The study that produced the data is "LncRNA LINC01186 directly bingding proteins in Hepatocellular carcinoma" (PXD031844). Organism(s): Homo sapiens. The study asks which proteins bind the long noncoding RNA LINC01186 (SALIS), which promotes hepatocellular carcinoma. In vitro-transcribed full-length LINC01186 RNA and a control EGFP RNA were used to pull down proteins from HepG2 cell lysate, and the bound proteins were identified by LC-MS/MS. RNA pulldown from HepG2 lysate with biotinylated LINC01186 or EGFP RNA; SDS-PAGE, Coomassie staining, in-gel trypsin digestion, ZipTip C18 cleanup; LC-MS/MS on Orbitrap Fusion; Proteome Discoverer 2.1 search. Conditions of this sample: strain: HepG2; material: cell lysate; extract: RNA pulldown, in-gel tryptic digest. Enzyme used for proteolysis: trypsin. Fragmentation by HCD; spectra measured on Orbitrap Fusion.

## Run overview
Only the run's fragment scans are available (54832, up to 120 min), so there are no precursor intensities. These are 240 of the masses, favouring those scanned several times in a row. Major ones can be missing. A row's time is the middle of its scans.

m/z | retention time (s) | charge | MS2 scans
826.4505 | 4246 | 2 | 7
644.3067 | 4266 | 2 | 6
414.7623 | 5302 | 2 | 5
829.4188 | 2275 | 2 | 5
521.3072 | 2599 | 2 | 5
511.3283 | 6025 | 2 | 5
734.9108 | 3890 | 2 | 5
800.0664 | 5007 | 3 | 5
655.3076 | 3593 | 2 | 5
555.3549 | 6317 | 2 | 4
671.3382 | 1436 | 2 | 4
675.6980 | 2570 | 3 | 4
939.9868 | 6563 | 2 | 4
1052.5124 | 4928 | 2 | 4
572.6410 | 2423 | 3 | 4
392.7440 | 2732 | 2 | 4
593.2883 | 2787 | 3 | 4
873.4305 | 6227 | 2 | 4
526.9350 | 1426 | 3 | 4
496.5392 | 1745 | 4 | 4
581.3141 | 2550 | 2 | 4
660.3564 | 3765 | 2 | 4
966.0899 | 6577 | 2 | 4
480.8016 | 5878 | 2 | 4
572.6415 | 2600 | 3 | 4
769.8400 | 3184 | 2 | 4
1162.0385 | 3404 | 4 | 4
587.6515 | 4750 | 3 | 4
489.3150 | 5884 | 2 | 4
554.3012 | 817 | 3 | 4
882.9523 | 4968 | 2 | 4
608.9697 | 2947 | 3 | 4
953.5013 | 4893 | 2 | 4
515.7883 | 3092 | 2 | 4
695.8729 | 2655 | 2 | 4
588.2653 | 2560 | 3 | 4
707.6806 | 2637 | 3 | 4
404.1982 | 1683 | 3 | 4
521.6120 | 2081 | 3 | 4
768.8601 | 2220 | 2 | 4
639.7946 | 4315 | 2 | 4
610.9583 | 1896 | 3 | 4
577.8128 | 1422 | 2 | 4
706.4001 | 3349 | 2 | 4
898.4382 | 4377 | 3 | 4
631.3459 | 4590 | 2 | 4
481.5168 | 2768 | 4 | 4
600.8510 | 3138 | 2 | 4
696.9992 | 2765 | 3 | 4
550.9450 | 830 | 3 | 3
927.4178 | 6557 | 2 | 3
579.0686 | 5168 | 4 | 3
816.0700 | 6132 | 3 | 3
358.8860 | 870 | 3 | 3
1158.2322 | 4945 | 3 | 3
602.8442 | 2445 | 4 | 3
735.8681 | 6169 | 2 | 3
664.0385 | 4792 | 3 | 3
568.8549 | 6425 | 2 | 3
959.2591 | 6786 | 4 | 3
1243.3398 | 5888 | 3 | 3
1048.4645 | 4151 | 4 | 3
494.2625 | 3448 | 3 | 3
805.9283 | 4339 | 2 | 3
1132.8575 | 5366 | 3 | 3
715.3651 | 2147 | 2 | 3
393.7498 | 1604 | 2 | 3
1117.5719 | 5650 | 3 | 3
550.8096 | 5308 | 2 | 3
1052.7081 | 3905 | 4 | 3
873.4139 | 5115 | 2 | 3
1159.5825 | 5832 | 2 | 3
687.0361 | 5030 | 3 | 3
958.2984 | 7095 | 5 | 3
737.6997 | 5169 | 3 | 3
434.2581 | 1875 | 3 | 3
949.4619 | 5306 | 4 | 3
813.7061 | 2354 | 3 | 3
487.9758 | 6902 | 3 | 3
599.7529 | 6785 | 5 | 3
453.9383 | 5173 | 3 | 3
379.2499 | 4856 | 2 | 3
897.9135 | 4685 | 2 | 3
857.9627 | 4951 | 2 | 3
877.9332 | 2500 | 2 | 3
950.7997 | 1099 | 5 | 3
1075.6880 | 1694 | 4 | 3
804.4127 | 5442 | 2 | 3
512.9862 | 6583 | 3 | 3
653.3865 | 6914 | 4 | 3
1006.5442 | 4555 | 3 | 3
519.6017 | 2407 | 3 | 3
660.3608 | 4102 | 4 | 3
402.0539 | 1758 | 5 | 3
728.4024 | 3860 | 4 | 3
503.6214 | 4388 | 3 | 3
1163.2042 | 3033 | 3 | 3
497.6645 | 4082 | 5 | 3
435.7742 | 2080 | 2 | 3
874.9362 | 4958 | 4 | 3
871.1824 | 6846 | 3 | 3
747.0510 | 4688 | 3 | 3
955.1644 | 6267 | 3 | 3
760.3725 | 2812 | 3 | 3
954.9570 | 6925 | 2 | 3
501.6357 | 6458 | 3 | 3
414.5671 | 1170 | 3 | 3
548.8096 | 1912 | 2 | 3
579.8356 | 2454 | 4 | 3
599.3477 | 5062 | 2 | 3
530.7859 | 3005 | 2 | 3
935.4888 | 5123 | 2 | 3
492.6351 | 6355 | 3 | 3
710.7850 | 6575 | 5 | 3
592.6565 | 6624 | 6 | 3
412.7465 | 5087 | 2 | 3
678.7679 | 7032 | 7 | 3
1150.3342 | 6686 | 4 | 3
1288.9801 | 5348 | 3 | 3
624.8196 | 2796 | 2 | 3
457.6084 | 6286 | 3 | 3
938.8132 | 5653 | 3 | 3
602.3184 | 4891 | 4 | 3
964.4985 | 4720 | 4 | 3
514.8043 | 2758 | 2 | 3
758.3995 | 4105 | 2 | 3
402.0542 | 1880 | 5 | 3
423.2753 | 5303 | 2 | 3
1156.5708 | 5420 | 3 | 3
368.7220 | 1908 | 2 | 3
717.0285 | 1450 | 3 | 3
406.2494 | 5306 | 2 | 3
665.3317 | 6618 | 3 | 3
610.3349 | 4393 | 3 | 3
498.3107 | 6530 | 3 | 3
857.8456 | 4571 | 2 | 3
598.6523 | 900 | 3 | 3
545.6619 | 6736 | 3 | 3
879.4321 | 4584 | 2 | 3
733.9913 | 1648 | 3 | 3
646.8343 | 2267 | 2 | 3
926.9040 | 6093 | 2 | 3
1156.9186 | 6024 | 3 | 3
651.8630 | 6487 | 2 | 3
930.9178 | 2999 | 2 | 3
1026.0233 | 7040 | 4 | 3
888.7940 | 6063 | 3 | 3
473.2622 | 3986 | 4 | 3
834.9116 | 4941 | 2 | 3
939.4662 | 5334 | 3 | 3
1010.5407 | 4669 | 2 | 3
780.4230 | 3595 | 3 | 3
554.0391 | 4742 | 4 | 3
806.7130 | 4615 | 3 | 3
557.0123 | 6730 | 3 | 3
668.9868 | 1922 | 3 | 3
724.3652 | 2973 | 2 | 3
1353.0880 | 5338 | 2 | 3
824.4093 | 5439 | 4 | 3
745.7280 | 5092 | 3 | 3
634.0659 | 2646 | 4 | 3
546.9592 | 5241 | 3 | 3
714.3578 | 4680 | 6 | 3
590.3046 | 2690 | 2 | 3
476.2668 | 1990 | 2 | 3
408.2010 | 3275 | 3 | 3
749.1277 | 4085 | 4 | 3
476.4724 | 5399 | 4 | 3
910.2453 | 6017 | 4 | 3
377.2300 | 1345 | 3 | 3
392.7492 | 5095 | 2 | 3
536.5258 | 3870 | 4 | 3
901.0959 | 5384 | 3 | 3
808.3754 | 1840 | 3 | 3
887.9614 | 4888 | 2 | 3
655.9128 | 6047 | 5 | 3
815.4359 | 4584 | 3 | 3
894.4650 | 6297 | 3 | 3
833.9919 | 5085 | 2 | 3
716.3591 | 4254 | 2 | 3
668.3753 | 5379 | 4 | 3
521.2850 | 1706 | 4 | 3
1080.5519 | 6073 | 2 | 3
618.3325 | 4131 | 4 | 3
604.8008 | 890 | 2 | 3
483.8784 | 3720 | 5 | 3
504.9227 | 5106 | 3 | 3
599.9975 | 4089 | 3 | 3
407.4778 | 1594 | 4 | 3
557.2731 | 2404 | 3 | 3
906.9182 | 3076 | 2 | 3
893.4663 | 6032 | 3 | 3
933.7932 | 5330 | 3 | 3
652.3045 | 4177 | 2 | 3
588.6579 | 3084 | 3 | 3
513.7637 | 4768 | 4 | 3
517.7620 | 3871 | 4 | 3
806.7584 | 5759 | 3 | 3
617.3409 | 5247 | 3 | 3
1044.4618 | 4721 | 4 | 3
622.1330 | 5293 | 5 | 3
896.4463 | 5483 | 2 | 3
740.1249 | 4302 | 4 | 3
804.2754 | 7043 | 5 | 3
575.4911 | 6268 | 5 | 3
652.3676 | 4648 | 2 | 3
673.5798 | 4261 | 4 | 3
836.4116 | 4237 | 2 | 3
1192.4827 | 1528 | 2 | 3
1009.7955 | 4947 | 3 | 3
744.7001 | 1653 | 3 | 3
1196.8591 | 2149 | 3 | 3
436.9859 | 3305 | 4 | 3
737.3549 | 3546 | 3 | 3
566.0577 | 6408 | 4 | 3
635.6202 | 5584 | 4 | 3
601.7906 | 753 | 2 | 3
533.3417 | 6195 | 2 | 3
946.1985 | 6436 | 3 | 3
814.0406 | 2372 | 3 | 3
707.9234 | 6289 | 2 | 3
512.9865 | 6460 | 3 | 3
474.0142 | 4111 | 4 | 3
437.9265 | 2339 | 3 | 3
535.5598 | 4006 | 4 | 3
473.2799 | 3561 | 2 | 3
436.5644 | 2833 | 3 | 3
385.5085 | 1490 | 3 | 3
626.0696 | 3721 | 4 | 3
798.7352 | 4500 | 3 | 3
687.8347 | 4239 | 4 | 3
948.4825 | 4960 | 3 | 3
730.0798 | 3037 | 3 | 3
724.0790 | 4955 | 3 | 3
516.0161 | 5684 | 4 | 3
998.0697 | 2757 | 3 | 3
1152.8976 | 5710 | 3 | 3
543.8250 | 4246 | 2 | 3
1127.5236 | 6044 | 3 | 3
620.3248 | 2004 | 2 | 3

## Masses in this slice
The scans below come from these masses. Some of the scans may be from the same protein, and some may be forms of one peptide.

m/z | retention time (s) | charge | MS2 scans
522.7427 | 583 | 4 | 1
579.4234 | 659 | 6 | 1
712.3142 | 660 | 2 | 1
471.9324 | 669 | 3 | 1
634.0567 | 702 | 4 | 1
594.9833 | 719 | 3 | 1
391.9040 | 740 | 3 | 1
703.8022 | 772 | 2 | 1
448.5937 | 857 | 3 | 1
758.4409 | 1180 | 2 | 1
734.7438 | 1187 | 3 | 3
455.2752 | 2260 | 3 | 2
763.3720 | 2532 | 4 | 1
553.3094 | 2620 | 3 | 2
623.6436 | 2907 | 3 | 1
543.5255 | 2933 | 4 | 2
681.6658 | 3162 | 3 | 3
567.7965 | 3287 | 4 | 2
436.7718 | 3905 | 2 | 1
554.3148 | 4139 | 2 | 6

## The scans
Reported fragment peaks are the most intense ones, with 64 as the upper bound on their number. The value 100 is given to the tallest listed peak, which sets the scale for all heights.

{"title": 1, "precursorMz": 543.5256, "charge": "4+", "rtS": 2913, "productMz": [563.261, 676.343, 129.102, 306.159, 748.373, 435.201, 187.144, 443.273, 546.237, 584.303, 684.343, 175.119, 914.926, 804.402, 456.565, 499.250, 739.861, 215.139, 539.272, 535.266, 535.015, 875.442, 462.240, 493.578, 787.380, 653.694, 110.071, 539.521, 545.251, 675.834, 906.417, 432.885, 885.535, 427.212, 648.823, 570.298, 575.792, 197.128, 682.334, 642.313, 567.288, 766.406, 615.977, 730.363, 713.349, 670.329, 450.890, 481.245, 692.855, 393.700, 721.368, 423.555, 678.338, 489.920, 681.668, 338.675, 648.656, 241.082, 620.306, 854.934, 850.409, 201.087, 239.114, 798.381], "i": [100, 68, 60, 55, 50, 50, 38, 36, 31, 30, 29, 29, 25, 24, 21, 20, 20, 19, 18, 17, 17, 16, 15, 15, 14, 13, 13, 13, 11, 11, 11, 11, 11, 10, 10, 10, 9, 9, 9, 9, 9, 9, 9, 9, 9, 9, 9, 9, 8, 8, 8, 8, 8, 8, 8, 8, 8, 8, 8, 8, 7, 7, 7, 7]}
Interpreted peaks: 110.071 [imm H] | 175.119 [y1] | 187.144 [internal TL-CO] | 197.128 [internal TL-H2O] | 201.087 [internal EA] | 215.139 [internal TL] | 239.114 [internal TH] | 306.159 [y2] | 338.675 [y5(2+)] | 393.700 [y6-H2O(2+)] | 432.885 [b11(3+)] | 435.201 [y3] | 456.565 [b12(3+)] | 481.245 [y12(3+)] | 499.250 [b13(3+)] | 539.272 [p-NH3(4+)] | 539.521 [p-NH3(4+) M+1] | 545.251 [y4-H2O] | 546.237 [y4-NH3] | 563.261 [y4] | 575.792 [b10-NH3(2+)] | 584.303 [b10(2+)] | 648.823 [b11(2+)] | 675.834 [b12-NH3(2+)] | 676.343 [y5] | 681.668 [y17(3+)] | 684.343 [b12(2+)] | 721.368 [y12(2+)] | 730.363 [b6] | 739.861 [b13-NH3(2+)] | 748.373 [b13(2+)] | 787.380 [y6-NH3] | 804.402 [y6] | 850.409 [y14(2+)] | 875.442 [y7] | 906.417 [y15-NH3(2+)] | 914.926 [y15(2+)]
Leading candidate: KTLEEEAKTHEAQIQEMR
Probability correct: 99%
Runners-up: none close

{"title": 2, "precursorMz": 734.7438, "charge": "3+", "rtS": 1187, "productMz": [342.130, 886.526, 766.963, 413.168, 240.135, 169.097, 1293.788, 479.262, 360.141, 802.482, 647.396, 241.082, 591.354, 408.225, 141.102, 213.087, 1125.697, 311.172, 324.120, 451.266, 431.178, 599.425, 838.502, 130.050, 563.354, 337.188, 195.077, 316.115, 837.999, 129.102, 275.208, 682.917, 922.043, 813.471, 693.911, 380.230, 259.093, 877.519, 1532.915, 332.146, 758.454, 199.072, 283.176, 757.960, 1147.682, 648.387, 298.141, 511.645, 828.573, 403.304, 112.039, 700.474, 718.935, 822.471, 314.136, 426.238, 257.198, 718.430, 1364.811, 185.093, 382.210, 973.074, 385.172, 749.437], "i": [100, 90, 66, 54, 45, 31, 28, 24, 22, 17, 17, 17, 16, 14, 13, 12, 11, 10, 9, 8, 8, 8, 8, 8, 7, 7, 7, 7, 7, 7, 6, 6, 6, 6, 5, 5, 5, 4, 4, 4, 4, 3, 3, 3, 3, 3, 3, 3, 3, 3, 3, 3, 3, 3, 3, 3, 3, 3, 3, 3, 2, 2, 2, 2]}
Interpreted peaks: 129.102 [y1-H2O] | 241.082 [b2-H2O] | 257.198 [y2-H2O] | 259.093 [b2] | 275.208 [y2] | 380.230 [y6(2+)] | 749.437 [y13-NH3(2+)] | 757.960 [y13(2+)]
Leading candidate: EELNNSLKATTQILEELKK isolated at M+1
Probability correct: 60%
Runners-up: other (confidence 40%)

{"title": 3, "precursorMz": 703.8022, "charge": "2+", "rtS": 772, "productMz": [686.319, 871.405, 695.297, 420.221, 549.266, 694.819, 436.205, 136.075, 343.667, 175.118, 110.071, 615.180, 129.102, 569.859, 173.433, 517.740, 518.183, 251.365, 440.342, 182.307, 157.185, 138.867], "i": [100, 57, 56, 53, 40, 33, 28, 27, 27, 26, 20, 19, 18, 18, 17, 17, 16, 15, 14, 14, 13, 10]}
Interpreted peaks: 110.071 [imm H] | 136.075 [imm Y] | 175.118 [y1] | 343.667 [y6(2+)] | 420.221 [y4] | 436.205 [y8(2+)] | 517.740 [y9(2+)] | 518.183 [b5-H2O] | 549.266 [y5] | 686.319 [y6] | 695.297 [p-NH3(2+)] | 871.405 [y8]
Leading candidate: (-17.03)-QSSSYGQHESASR
Probability correct: 99%
Runners-up: none close

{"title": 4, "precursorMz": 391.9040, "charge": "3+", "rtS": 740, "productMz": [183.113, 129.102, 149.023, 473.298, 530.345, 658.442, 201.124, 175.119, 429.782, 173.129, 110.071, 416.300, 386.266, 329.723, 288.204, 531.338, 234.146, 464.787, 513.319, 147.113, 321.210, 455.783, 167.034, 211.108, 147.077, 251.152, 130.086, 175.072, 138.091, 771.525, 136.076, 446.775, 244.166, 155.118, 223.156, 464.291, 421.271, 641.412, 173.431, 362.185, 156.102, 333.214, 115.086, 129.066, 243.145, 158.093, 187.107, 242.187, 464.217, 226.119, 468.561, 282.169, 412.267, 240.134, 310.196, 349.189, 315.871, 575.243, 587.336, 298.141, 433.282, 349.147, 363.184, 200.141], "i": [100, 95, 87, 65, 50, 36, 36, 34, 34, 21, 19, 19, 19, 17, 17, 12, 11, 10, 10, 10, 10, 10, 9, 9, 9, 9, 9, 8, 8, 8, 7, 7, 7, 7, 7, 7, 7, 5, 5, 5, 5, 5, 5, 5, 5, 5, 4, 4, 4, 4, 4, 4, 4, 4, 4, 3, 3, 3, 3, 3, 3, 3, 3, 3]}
Interpreted peaks: 147.077 [internal SS-CO] | 158.093 [y1-NH3] | 175.072 [internal SS] | 175.119 [y1] | 187.107 [internal VS] | 200.141 [y3-NH3(2+)] | 201.124 [a2] | 211.108 [b2-H2O] | 242.187 [internal LK] | 243.145 [internal KN] | 288.204 [y2] | 298.141 [b3-H2O] | 315.871 [y8(3+)] | 321.210 [y5-NH3(2+)] | 329.723 [y5(2+)] | 386.266 [y6(2+)] | 416.300 [y3] | 421.271 [y7-NH3(2+)] | 429.782 [y7(2+)] | 464.291 [y8-H2O(2+)] | 464.787 [y8-NH3(2+)] | 473.298 [y8(2+)] | 513.319 [y4-NH3] | 530.345 [y4] | 641.412 [y5-NH3] | 658.442 [y5] | 771.525 [y6]
Leading candidate: EVSSLKNKLR
Probability correct: 99%
Runners-up: none close

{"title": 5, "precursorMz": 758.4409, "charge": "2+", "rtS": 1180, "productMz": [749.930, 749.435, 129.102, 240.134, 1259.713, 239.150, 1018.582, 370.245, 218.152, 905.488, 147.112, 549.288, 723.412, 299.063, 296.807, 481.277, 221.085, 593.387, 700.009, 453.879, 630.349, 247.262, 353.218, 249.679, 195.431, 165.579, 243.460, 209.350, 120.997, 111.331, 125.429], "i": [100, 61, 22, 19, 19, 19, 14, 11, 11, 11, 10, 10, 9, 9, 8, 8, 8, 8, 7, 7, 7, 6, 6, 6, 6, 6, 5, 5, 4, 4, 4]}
Interpreted peaks: 129.102 [y1-H2O] | 147.112 [y1] | 218.152 [y2] | 239.150 [b2-H2O] | 240.134 [b2-NH3] | 353.218 [b3-NH3] | 370.245 [b3] | 481.277 [b4-NH3] | 549.288 [y5] | 593.387 [b5-H2O] | 630.349 [y6-H2O] | 723.412 [b6-NH3] | 749.435 [p-H2O(2+)] | 749.930 [p-NH3(2+)] | 905.488 [y8] | 1018.582 [y9] | 1259.713 [y11]
Leading candidate: QKLQLEKVTTEAK
Probability correct: 99%
Runners-up: none close

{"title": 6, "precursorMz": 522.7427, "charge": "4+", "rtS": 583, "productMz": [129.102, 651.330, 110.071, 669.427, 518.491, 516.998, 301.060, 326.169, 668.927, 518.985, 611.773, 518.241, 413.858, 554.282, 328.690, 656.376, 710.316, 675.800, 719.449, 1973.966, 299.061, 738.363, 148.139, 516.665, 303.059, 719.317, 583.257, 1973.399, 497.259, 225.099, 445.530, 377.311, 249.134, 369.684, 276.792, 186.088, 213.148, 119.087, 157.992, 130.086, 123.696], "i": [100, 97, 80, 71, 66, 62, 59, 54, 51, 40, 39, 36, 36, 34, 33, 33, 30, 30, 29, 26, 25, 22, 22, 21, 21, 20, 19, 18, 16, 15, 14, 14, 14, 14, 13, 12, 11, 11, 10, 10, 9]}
Interpreted peaks: 110.071 [imm H] | 186.088 [internal GQ] | 225.099 [b2] | 249.134 [y4(2+)] | 326.169 [y6(2+)] | 369.684 [y7(2+)] | 497.259 [y4] | 518.241 [p-H2O(4+)] | 518.491 [p-NH3(4+)] | 554.282 [y5] | 583.257 [b12(2+)] | 611.773 [b13(2+)] | 651.330 [y6] | 675.800 [b14(2+)] | 710.316 [b15-H2O(2+)] | 719.317 [b15(2+)] | 738.363 [y7]
Leading candidate: HSSGRGQHSSGSGQSPGHGQR
Probability correct: 90%
Runners-up: none close

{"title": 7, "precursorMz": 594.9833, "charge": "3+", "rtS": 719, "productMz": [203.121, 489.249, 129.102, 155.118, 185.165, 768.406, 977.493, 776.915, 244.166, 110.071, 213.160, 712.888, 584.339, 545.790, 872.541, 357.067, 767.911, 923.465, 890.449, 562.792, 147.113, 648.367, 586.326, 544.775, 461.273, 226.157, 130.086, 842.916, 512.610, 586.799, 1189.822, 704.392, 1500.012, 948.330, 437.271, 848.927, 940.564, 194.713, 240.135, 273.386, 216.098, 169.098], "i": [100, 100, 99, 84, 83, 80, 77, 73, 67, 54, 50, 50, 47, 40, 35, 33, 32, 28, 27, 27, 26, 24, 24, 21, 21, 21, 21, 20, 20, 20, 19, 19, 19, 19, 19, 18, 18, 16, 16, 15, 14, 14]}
Interpreted peaks: 110.071 [imm H] | 129.102 [y1-H2O] | 130.086 [y1-NH3] | 147.113 [y1] | 203.121 [a2] | 226.157 [y2-H2O] | 244.166 [y2] | 584.339 [y10(2+)] | 648.367 [y11(2+)] | 712.888 [y12(2+)] | 767.911 [y13-H2O(2+)] | 768.406 [y13-NH3(2+)] | 776.915 [y13(2+)] | 872.541 [y7]
Leading candidate: VMQEQGTHPKFQKPK
Probability correct: 99%
Runners-up: none close

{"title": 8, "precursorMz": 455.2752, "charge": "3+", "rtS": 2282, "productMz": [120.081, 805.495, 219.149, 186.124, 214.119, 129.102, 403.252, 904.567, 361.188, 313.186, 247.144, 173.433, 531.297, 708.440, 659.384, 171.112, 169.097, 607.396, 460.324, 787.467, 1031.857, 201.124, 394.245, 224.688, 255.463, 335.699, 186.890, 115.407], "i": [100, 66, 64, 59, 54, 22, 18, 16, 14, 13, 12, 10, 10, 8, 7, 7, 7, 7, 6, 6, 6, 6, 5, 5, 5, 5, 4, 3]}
Interpreted peaks: 120.081 [imm F] | 129.102 [y1-H2O] | 186.124 [internal GK] | 214.119 [internal VN] | 219.149 [a2] | 247.144 [b2] | 313.186 [internal VNV] | 361.188 [b3] | 394.245 [y7-H2O(2+)] | 403.252 [y7(2+)] | 460.324 [y4] | 531.297 [internal PTFGK] | 607.396 [y5] | 708.440 [y6] | 805.495 [y7] | 904.567 [y8]
Leading candidate: FVNVVPTFGKKK
Probability correct: 99%
Runners-up: none close

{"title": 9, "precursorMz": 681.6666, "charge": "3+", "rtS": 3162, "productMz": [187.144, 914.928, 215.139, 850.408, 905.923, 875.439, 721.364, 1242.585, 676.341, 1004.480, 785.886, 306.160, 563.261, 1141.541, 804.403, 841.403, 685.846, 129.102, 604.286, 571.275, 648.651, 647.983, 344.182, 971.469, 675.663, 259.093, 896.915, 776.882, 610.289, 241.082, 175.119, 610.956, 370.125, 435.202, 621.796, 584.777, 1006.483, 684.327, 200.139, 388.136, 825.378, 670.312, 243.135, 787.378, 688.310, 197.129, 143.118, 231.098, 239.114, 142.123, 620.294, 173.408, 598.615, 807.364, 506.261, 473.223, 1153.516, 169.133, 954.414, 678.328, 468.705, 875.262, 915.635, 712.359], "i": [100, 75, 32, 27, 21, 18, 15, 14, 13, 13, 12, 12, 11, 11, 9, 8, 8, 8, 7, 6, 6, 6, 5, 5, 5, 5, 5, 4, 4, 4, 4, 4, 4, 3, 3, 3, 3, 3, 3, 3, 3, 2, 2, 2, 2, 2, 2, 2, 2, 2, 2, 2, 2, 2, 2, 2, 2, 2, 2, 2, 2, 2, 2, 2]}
Relative to scan 1, this peptide measures about 128.10 Da lighter. Recurring here: scan 1's y3, y4, y5, y6, y7, y12(2+), y14(2+) and y15(2+). Moved by the same mass, divided by the ion's charge: that scan's b11(2+) to 584.777 (b10(2+) here), b12(2+) to 620.294 (b11(2+) here), b13(2+) to 684.327 (b12(2+) here).
Interpreted peaks: 175.119 [y1] | 187.144 [a2] | 197.129 [b2-H2O] | 200.139 [internal AK] | 215.139 [b2] | 231.098 [internal EE-CO] | 239.114 [internal TH] | 241.082 [internal EE-H2O] | 243.135 [internal LE] | 259.093 [internal EE] | 306.160 [y2] | 344.182 [b3] | 370.125 [internal EEE-H2O] | 388.136 [internal EEE] | 435.202 [y3] | 473.223 [b4] | 563.261 [y4] | 571.275 [y9(2+)] | 584.777 [b10(2+)] | 610.289 [y15(3+)] | 620.294 [b11(2+)] | 621.796 [y10(2+)] | 647.983 [y16(3+)] | 675.663 [p-H2O(3+)] | 676.341 [y5] | 684.327 [b12(2+)] | 685.846 [y11(2+)] | 712.359 [y12-H2O(2+)] | 721.364 [y12(2+)] | 776.882 [y13-H2O(2+)] | 785.886 [y13(2+)] | 787.378 [y6-NH3] | 804.403 [y6] | 841.403 [y14-H2O(2+)] | 850.408 [y14(2+)] | 875.439 [y7] | 905.923 [y15-H2O(2+)] | 914.928 [y15(2+)] | 971.469 [y16(2+)] | 1004.480 [y8] | 1141.541 [y9] | 1242.585 [y10]
Leading candidate: TLEEEAKTHEAQIQEMR
Probability correct: 99%
Runners-up: none close

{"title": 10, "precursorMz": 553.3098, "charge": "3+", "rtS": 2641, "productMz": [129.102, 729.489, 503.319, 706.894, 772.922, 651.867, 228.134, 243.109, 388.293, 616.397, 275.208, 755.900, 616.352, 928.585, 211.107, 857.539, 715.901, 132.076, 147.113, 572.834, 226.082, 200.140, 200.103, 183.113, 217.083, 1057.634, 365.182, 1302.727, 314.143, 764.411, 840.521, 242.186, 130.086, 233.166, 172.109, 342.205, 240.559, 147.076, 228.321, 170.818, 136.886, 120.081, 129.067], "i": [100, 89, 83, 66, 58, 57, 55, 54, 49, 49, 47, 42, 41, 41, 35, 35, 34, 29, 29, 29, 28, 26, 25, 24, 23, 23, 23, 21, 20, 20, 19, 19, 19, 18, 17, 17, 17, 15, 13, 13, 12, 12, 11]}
Interpreted peaks: 129.102 [y1-H2O] | 130.086 [y1-NH3] | 147.113 [y1] | 200.140 [a2] | 211.107 [b2-NH3] | 228.134 [b2] | 242.186 [y2-H2O] | 388.293 [y3] | 651.867 [y11(2+)] | 706.894 [y12-H2O(2+)] | 715.901 [y12(2+)] | 764.411 [y13-NH3(2+)] | 772.922 [y13(2+)] | 1302.727 [y11]
Leading candidate: INQQENSLTLEKLK
Probability correct: 90%
Runners-up: none close

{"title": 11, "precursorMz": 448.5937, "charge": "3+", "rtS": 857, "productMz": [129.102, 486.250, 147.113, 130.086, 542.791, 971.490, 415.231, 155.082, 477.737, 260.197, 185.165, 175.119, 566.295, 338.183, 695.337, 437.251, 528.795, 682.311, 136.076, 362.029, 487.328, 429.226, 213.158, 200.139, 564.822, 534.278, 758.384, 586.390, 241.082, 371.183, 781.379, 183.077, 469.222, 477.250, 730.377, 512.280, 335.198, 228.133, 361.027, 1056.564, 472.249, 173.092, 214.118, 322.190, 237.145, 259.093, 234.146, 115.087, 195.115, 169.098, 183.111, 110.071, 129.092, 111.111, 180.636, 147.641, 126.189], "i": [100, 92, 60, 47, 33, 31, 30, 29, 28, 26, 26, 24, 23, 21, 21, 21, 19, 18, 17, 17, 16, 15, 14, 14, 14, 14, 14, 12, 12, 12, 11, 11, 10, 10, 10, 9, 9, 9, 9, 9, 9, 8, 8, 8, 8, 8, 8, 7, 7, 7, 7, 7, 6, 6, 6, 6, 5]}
Interpreted peaks: 129.102 [y1-H2O] | 130.086 [y1-NH3] | 147.113 [y1] | 200.139 [internal NI-CO] | 214.118 [internal VN] | 228.133 [internal NI] | 260.197 [y2] | 371.183 [b6-NH3(2+)] | 429.226 [b7(2+)] | 477.250 [b8-H2O(2+)] | 477.737 [b8-NH3(2+)] | 486.250 [b8(2+)] | 487.328 [y4] | 534.278 [b9-NH3(2+)] | 542.791 [b9(2+)] | 564.822 [y9(2+)] | 586.390 [y5] | 758.384 [b6] | 971.490 [b8]
Leading candidate: SKREQEVNILK
Probability correct: 99%
Runners-up: none close

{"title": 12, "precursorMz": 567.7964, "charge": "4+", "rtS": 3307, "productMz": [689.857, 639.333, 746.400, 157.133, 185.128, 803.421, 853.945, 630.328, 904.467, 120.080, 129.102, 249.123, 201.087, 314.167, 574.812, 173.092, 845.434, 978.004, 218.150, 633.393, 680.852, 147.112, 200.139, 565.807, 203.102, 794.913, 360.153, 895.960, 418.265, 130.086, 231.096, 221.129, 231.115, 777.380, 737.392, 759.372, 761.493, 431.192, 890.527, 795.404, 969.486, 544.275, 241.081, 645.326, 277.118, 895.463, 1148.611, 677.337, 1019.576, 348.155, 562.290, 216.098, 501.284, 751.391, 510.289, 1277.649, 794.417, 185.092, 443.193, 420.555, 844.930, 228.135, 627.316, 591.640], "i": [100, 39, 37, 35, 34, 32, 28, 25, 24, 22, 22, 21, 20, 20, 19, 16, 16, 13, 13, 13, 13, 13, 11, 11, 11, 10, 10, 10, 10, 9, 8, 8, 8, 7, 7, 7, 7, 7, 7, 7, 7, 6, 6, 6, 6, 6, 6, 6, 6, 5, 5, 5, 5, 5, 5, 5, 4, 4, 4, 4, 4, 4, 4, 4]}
Interpreted peaks: 120.080 [imm F] | 129.102 [y1-H2O] | 130.086 [y1-NH3] | 147.112 [y1] | 157.133 [a2] | 173.092 [internal AE-CO] | 185.092 [internal TT-H2O] | 185.128 [b2] | 200.139 [y2-H2O] | 201.087 [internal AE] | 203.102 [internal TT] | 216.098 [internal TN] | 218.150 [y2] | 221.129 [internal FT-CO] | 228.135 [internal NL] | 231.096 [internal TE] | 231.115 [internal FT-H2O] | 249.123 [internal FT] | 277.118 [internal EF] | 314.167 [b3] | 348.155 [internal AEF] | 418.265 [y4] | 501.284 [y9-H2O(2+)] | 510.289 [y9(2+)] | 544.275 [b5-H2O] | 562.290 [b5] | 565.807 [y10-H2O(2+)] | 574.812 [y10(2+)] | 630.328 [y11-H2O(2+)] | 633.393 [y6] | 639.333 [y11(2+)] | 645.326 [b6-H2O] | 680.852 [y12-H2O(2+)] | 689.857 [y12(2+)] | 737.392 [y13-H2O(2+)] | 746.400 [y13(2+)] | 759.372 [b7-H2O] | 761.493 [y7] | 777.380 [b7] | 794.417 [y14-H2O(2+)] | 794.913 [y14-NH3(2+)] | 803.421 [y14(2+)] | 844.930 [y15-H2O(2+)] | 845.434 [y15-NH3(2+)] | 853.945 [y15(2+)] | 890.527 [y8] | 895.463 [y16-H2O(2+)] | 895.960 [y16-NH3(2+)] | 904.467 [y16(2+)] | 969.486 [b17(2+)] | 978.004 [y17(2+)] | 1019.576 [y9] | 1148.611 [y10] | 1277.649 [y11]
Leading candidate: IAEFTTNLTEEEEKSKSLAK
Probability correct: 99%
Runners-up: none close

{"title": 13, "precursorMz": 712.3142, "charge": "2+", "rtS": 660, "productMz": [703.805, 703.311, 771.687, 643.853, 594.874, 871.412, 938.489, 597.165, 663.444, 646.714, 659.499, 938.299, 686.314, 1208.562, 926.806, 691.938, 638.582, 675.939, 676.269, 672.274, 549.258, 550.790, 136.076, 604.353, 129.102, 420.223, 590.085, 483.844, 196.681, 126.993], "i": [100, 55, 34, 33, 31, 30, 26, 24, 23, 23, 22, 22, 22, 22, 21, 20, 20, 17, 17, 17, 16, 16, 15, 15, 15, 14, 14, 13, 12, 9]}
Against scan 3, this peptide measures about 17.02 Da heavier. The peaks in common include that scan's y4, y5, y6 and y8.
Interpreted peaks: 136.076 [imm Y] | 420.223 [y4] | 549.258 [y5] | 686.314 [y6] | 703.311 [p-H2O(2+)] | 703.805 [p-NH3(2+)] | 871.412 [y8]
Leading candidate: QSSSYGQHESASR
Probability correct: 90%
Runners-up: none close

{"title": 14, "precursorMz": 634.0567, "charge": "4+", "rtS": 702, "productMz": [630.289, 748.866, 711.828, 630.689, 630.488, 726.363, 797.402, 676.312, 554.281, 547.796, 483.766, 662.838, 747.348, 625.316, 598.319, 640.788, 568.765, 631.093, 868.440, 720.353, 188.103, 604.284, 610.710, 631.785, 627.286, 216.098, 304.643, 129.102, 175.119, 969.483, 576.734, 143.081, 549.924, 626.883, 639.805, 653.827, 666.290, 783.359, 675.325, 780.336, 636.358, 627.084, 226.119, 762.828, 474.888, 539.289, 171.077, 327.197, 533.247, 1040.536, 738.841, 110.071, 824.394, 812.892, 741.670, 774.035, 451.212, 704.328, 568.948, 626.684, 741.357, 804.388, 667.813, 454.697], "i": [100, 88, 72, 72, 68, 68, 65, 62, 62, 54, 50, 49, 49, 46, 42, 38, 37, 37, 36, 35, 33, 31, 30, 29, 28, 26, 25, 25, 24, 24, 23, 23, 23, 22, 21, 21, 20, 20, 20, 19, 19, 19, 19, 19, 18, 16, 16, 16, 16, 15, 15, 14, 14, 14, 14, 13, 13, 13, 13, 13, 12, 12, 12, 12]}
Interpreted peaks: 110.071 [imm H] | 143.081 [internal AA] | 175.119 [y1] | 188.103 [a2] | 216.098 [b2] | 451.212 [b16(3+)] | 474.888 [b17(3+)] | 554.281 [y5] | 568.765 [b13(2+)] | 625.316 [y6] | 631.785 [b15-H2O(2+)] | 640.788 [b15(2+)] | 676.312 [b16(2+)] | 711.828 [b17(2+)] | 726.363 [y7] | 738.841 [b18-NH3(2+)] | 741.357 [b27(3+)] | 747.348 [b18(2+)] | 797.402 [y8] | 804.388 [y20-H2O(2+)] | 824.394 [b20-H2O(2+)] | 868.440 [y9] | 969.483 [y10] | 1040.536 [y11]
Leading candidate: NTPHRGSSAGGGGSGAAAATAATAGGQHR
Probability correct: 99%
Runners-up: none close

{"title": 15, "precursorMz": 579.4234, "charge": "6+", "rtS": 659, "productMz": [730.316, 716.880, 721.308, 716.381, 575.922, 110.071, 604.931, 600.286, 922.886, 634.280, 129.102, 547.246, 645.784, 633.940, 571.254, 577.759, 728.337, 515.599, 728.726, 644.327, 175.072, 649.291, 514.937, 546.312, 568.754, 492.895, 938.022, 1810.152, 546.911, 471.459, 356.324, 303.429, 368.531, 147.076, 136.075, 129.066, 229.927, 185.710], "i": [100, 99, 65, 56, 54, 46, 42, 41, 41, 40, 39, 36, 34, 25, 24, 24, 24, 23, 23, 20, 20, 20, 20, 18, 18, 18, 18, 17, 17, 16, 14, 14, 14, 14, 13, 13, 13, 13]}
Interpreted peaks: 110.071 [imm H] | 136.075 [imm Y] | 147.076 [internal SS-CO] | 175.072 [internal SS] | 546.911 [y16(3+)] | 568.754 [y12-NH3(2+)] | 571.254 [b11(2+)] | 575.922 [y17(3+)] | 600.286 [y6] | 604.931 [y18(3+)] | 633.940 [y19(3+)] | 634.280 [y19(3+) M+1] | 645.784 [y13(2+)] | 649.291 [b13-H2O(2+)] | 721.308 [b15-H2O(2+)] | 728.337 [y7] | 730.316 [b15(2+)]
Leading candidate: SGQSSRSEQHGSSSGLSSSYGQHGSGSHQSSGHGR
Probability correct: 90%
Runners-up: none close

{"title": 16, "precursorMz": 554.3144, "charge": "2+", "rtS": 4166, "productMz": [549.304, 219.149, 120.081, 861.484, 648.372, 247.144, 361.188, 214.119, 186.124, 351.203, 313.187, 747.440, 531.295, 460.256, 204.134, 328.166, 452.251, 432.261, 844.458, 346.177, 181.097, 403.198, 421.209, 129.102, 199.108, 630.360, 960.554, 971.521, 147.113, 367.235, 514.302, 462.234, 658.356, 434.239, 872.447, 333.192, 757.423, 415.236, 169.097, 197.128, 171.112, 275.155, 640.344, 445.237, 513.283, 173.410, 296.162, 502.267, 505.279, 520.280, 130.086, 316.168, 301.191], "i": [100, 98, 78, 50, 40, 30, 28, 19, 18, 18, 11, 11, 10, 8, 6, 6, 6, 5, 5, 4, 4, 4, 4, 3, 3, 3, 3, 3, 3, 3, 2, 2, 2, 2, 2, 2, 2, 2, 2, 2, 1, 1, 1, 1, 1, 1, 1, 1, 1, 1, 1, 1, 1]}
Compared with scan 8, this peptide measures about 256.19 Da lighter. Shared peaks include scan 8's b2 and b3. Shifted by that mass, divided by the ion's charge: scan 8's y4 to 204.134 (y2 here), y5 to 351.203 (y3 here), y6 to 452.251 (y4 here), y7 to 549.304 (y5 here), y7(2+) to 275.155 (y5(2+) here).
Interpreted peaks: 120.081 [imm F] | 129.102 [y1-H2O] | 130.086 [y1-NH3] | 147.113 [y1] | 171.112 [internal PT-CO] | 181.097 [internal PT-H2O] | 186.124 [y2-H2O] | 197.128 [internal VP] | 199.108 [internal PT] | 204.134 [y2] | 214.119 [internal VN] | 219.149 [a2] | 247.144 [b2] | 275.155 [y5(2+)] | 313.187 [internal VNV] | 328.166 [internal PTF-H2O] | 333.192 [a3] | 346.177 [internal PTF] | 351.203 [y3] | 361.188 [b3] | 403.198 [internal PTFG] | 432.261 [a4] | 434.239 [y4-H2O] | 452.251 [y4] | 460.256 [b4] | 531.295 [y5-H2O] | 549.304 [y5] | 630.360 [y6-H2O] | 648.372 [y6] | 747.440 [y7] | 757.423 [b7] | 844.458 [y8-NH3] | 861.484 [y8] | 960.554 [y9]
Leading candidate: FVNVVPTFGK
Probability correct: 99%
Runners-up: none close

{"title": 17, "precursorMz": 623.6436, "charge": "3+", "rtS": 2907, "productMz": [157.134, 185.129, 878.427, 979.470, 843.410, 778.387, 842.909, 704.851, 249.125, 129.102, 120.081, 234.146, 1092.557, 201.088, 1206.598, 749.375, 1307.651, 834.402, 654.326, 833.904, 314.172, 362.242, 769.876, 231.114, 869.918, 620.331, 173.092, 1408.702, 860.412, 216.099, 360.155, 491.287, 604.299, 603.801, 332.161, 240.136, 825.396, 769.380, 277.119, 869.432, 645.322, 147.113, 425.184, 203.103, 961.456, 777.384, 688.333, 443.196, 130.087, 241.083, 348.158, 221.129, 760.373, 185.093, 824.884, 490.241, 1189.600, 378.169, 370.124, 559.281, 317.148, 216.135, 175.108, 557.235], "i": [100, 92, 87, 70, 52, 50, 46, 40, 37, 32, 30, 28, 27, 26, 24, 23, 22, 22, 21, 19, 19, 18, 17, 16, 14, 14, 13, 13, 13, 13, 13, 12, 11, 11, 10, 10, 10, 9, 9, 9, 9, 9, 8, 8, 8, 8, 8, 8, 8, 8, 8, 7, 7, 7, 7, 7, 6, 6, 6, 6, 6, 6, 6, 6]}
Relative to scan 12, the neutral mass is about 399.25 Da lighter. Shared peaks include that scan's b2, b3, b7 and y1. Moved by the same mass: scan 12's y6 to 234.146 (y2 here), y7 to 362.242 (y3 here), y8 to 491.287 (y4 here), y9 to 620.331 (y5 here), y10 to 749.375 (y6 here).
Interpreted peaks: 120.081 [imm F] | 129.102 [y1-H2O] | 130.087 [y1-NH3] | 147.113 [y1] | 157.134 [a2] | 173.092 [internal AE-CO] | 175.108 [internal TT-CO] | 185.093 [internal TT-H2O] | 185.129 [b2] | 201.088 [internal AE] | 203.103 [internal TT] | 216.099 [internal TN] | 216.135 [y2-H2O] | 221.129 [internal FT-CO] | 231.114 [internal FT-H2O] | 234.146 [y2] | 249.125 [internal FT] | 277.119 [internal EF] | 314.172 [b3] | 317.148 [internal TTN] | 348.158 [internal AEF] | 362.242 [y3] | 378.169 [internal EFT] | 490.241 [y8(2+)] | 491.287 [y4] | 603.801 [y10(2+)] | 604.299 [y10(2+) M+1] | 620.331 [y5] | 645.322 [b6-H2O] | 654.326 [y11(2+)] | 704.851 [y12(2+)] | 749.375 [y6] | 769.380 [y13-H2O(2+)] | 769.876 [y13-NH3(2+)] | 777.384 [b7] | 778.387 [y13(2+)] | 833.904 [y14-H2O(2+)] | 834.402 [y14-NH3(2+)] | 842.909 [y14(2+)] | 843.410 [y14(2+) M+1] | 860.412 [y7-H2O] | 869.432 [y15-H2O(2+)] | 869.918 [y15-NH3(2+)] | 878.427 [y7] | 961.456 [y8-H2O] | 979.470 [y8] | 1092.557 [y9] | 1206.598 [y10] | 1307.651 [y11] | 1408.702 [y12]
Leading candidate: IAEFTTNLTEEEEKSK
Probability correct: 99%
Runners-up: none close

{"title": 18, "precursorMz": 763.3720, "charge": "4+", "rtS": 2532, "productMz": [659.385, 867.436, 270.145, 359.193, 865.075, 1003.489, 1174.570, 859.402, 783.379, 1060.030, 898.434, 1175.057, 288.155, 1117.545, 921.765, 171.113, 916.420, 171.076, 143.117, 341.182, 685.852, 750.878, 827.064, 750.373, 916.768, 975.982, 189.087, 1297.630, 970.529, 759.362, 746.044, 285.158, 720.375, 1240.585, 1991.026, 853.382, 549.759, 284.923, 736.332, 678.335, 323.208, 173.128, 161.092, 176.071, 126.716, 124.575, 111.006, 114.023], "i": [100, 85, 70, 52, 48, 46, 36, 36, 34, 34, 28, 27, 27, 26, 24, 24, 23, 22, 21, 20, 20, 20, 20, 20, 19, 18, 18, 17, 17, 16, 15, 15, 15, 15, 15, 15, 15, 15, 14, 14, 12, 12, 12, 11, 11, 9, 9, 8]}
Interpreted peaks: 143.117 [internal VA-CO] | 161.092 [a2] | 171.076 [b2-H2O] | 171.113 [internal VA] | 189.087 [b2] | 270.145 [b3-H2O] | 285.158 [internal AVN] | 288.155 [b3] | 341.182 [b4-H2O] | 359.193 [b4] | 659.385 [y6] | 685.852 [y12(2+)] | 750.373 [y13(2+)] | 750.878 [y13(2+) M+1] | 783.379 [y21(3+)] | 827.064 [y22(3+)] | 865.075 [y23(3+)] | 867.436 [y15(2+)] | 921.765 [y25(3+)] | 970.529 [y9] | 1003.489 [y18(2+)] | 1060.030 [y19(2+)] | 1117.545 [y20(2+)] | 1174.570 [y21(2+)]
Leading candidate: STVAVNMNDLGSQPHEDREPVDPTTKGR
Probability correct: 99%
Runners-up: none close

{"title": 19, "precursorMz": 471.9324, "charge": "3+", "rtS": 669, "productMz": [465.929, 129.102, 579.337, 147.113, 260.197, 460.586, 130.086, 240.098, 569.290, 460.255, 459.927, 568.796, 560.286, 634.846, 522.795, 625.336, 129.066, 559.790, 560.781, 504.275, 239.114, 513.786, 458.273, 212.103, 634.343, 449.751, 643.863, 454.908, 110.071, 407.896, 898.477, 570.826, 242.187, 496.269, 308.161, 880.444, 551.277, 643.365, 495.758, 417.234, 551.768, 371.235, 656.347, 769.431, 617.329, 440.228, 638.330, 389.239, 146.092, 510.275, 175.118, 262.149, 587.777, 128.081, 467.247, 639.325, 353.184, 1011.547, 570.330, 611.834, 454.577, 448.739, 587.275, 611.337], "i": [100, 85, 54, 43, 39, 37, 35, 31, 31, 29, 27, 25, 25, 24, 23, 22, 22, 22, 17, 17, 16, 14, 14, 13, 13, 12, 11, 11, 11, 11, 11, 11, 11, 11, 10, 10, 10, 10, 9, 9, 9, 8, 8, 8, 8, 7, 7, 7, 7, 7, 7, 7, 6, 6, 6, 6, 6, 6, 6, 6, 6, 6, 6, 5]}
Interpreted peaks: 129.102 [y1-H2O] | 130.086 [y1-NH3] | 147.113 [y1] | 239.114 [b2-H2O] | 240.098 [b2-NH3] | 242.187 [y2-H2O] | 260.197 [y2] | 353.184 [b3-NH3] | 389.239 [y3] | 440.228 [b7-H2O(2+)] | 458.273 [y7(2+)] | 465.929 [p-H2O(3+)] | 504.275 [b8-H2O(2+)] | 513.786 [y8-H2O(2+)] | 522.795 [y8(2+)] | 568.796 [b9-H2O(2+)] | 569.290 [b9-NH3(2+)] | 570.330 [y9-H2O(2+)] | 570.826 [y9-NH3(2+)] | 579.337 [y9(2+)] | 625.336 [b10-H2O(2+)] | 634.343 [b10(2+)] | 638.330 [b5-NH3] | 643.365 [y10(2+)] | 643.863 [y10(2+) M+1]
Leading candidate: QQLERQNKELK
Probability correct: 99%
Runners-up: none close

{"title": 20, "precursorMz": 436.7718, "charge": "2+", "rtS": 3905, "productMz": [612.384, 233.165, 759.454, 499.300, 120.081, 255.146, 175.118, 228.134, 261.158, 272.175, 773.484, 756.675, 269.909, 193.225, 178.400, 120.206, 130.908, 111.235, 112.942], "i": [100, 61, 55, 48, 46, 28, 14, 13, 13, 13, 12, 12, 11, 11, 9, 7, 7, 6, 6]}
Interpreted peaks: 120.081 [imm F] | 175.118 [y1] | 228.134 [internal IN] | 233.165 [a2] | 255.146 [y2-NH3] | 261.158 [b2] | 272.175 [y2] | 499.300 [y4] | 612.384 [y5] | 759.454 [y6]
Leading candidate: IFINLPR
Probability correct: 99%
Runners-up: none close

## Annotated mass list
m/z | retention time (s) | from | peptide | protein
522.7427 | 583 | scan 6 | HSSGRGQHSSGSGQSPGHGQR | HRNR, a contaminant
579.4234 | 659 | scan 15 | SGQSSRSEQHGSSSGLSSSYGQHGSGSHQSSGHGR | HRNR, a contaminant
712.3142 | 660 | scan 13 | QSSSYGQHESASR | HRNR, a contaminant
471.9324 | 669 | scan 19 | QQLERQNKELK | MYH9 (or a close relative)
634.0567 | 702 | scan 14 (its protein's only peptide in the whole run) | NTPHRGSSAGGGGSGAAAATAATAGGQHR | IFRD1 (rests on one peptide)
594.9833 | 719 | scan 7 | VMQEQGTHPKFQKPK | MYH9
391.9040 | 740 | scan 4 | EVSSLKNKLR | MYH9
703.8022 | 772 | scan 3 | (-17.03)-QSSSYGQHESASR | HRNR, a contaminant
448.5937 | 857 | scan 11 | SKREQEVNILK | MYH9
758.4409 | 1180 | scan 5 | QKLQLEKVTTEAK | MYH9 (or a close relative)
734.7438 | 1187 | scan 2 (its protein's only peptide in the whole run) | EELNNSLKATTQILEELKK isolated at M+1 (uncertain) | CENPF, if the peptide is right (rests on one peptide)
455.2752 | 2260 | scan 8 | FVNVVPTFGKKK | FAU
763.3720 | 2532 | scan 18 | STVAVNMNDLGSQPHEDREPVDPTTKGR | ITPR3
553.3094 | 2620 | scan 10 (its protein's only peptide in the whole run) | INQQENSLTLEKLK | CENPF (rests on one peptide)
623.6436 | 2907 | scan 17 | IAEFTTNLTEEEEKSK | MYH9
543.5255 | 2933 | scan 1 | KTLEEEAKTHEAQIQEMR | MYH9
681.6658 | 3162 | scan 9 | TLEEEAKTHEAQIQEMR | MYH9
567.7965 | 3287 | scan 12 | IAEFTTNLTEEEEKSKSLAK | MYH9
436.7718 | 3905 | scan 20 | IFINLPR | TXNL1
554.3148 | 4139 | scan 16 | FVNVVPTFGK | FAU

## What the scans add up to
- Scans 1, 4, 5, 7, 9, 11, 12, 17 and 19: 9 peptides of Myosin-9 (MYH9, P35579). These scans cover residues 546-560, 960-972, 1001-1020, 1163-1191, 1781-1791 and 1913-1922 of its 1960 residues. 2 of the peptides could also come from a close relative.
- Scans 3, 6, 13 and 15: 3 peptides of Hornerin (HRNR, Q86YZ3), a common contaminant. These scans cover residues 396-429 and 733-767 of its 2850 residues.
- Scans 8 and 16: 2 peptides of Ubiquitin-like FUBI-ribosomal protein eS30 fusion protein (FAU, P62861). These scans cover residues 116-127 of its 133 residues.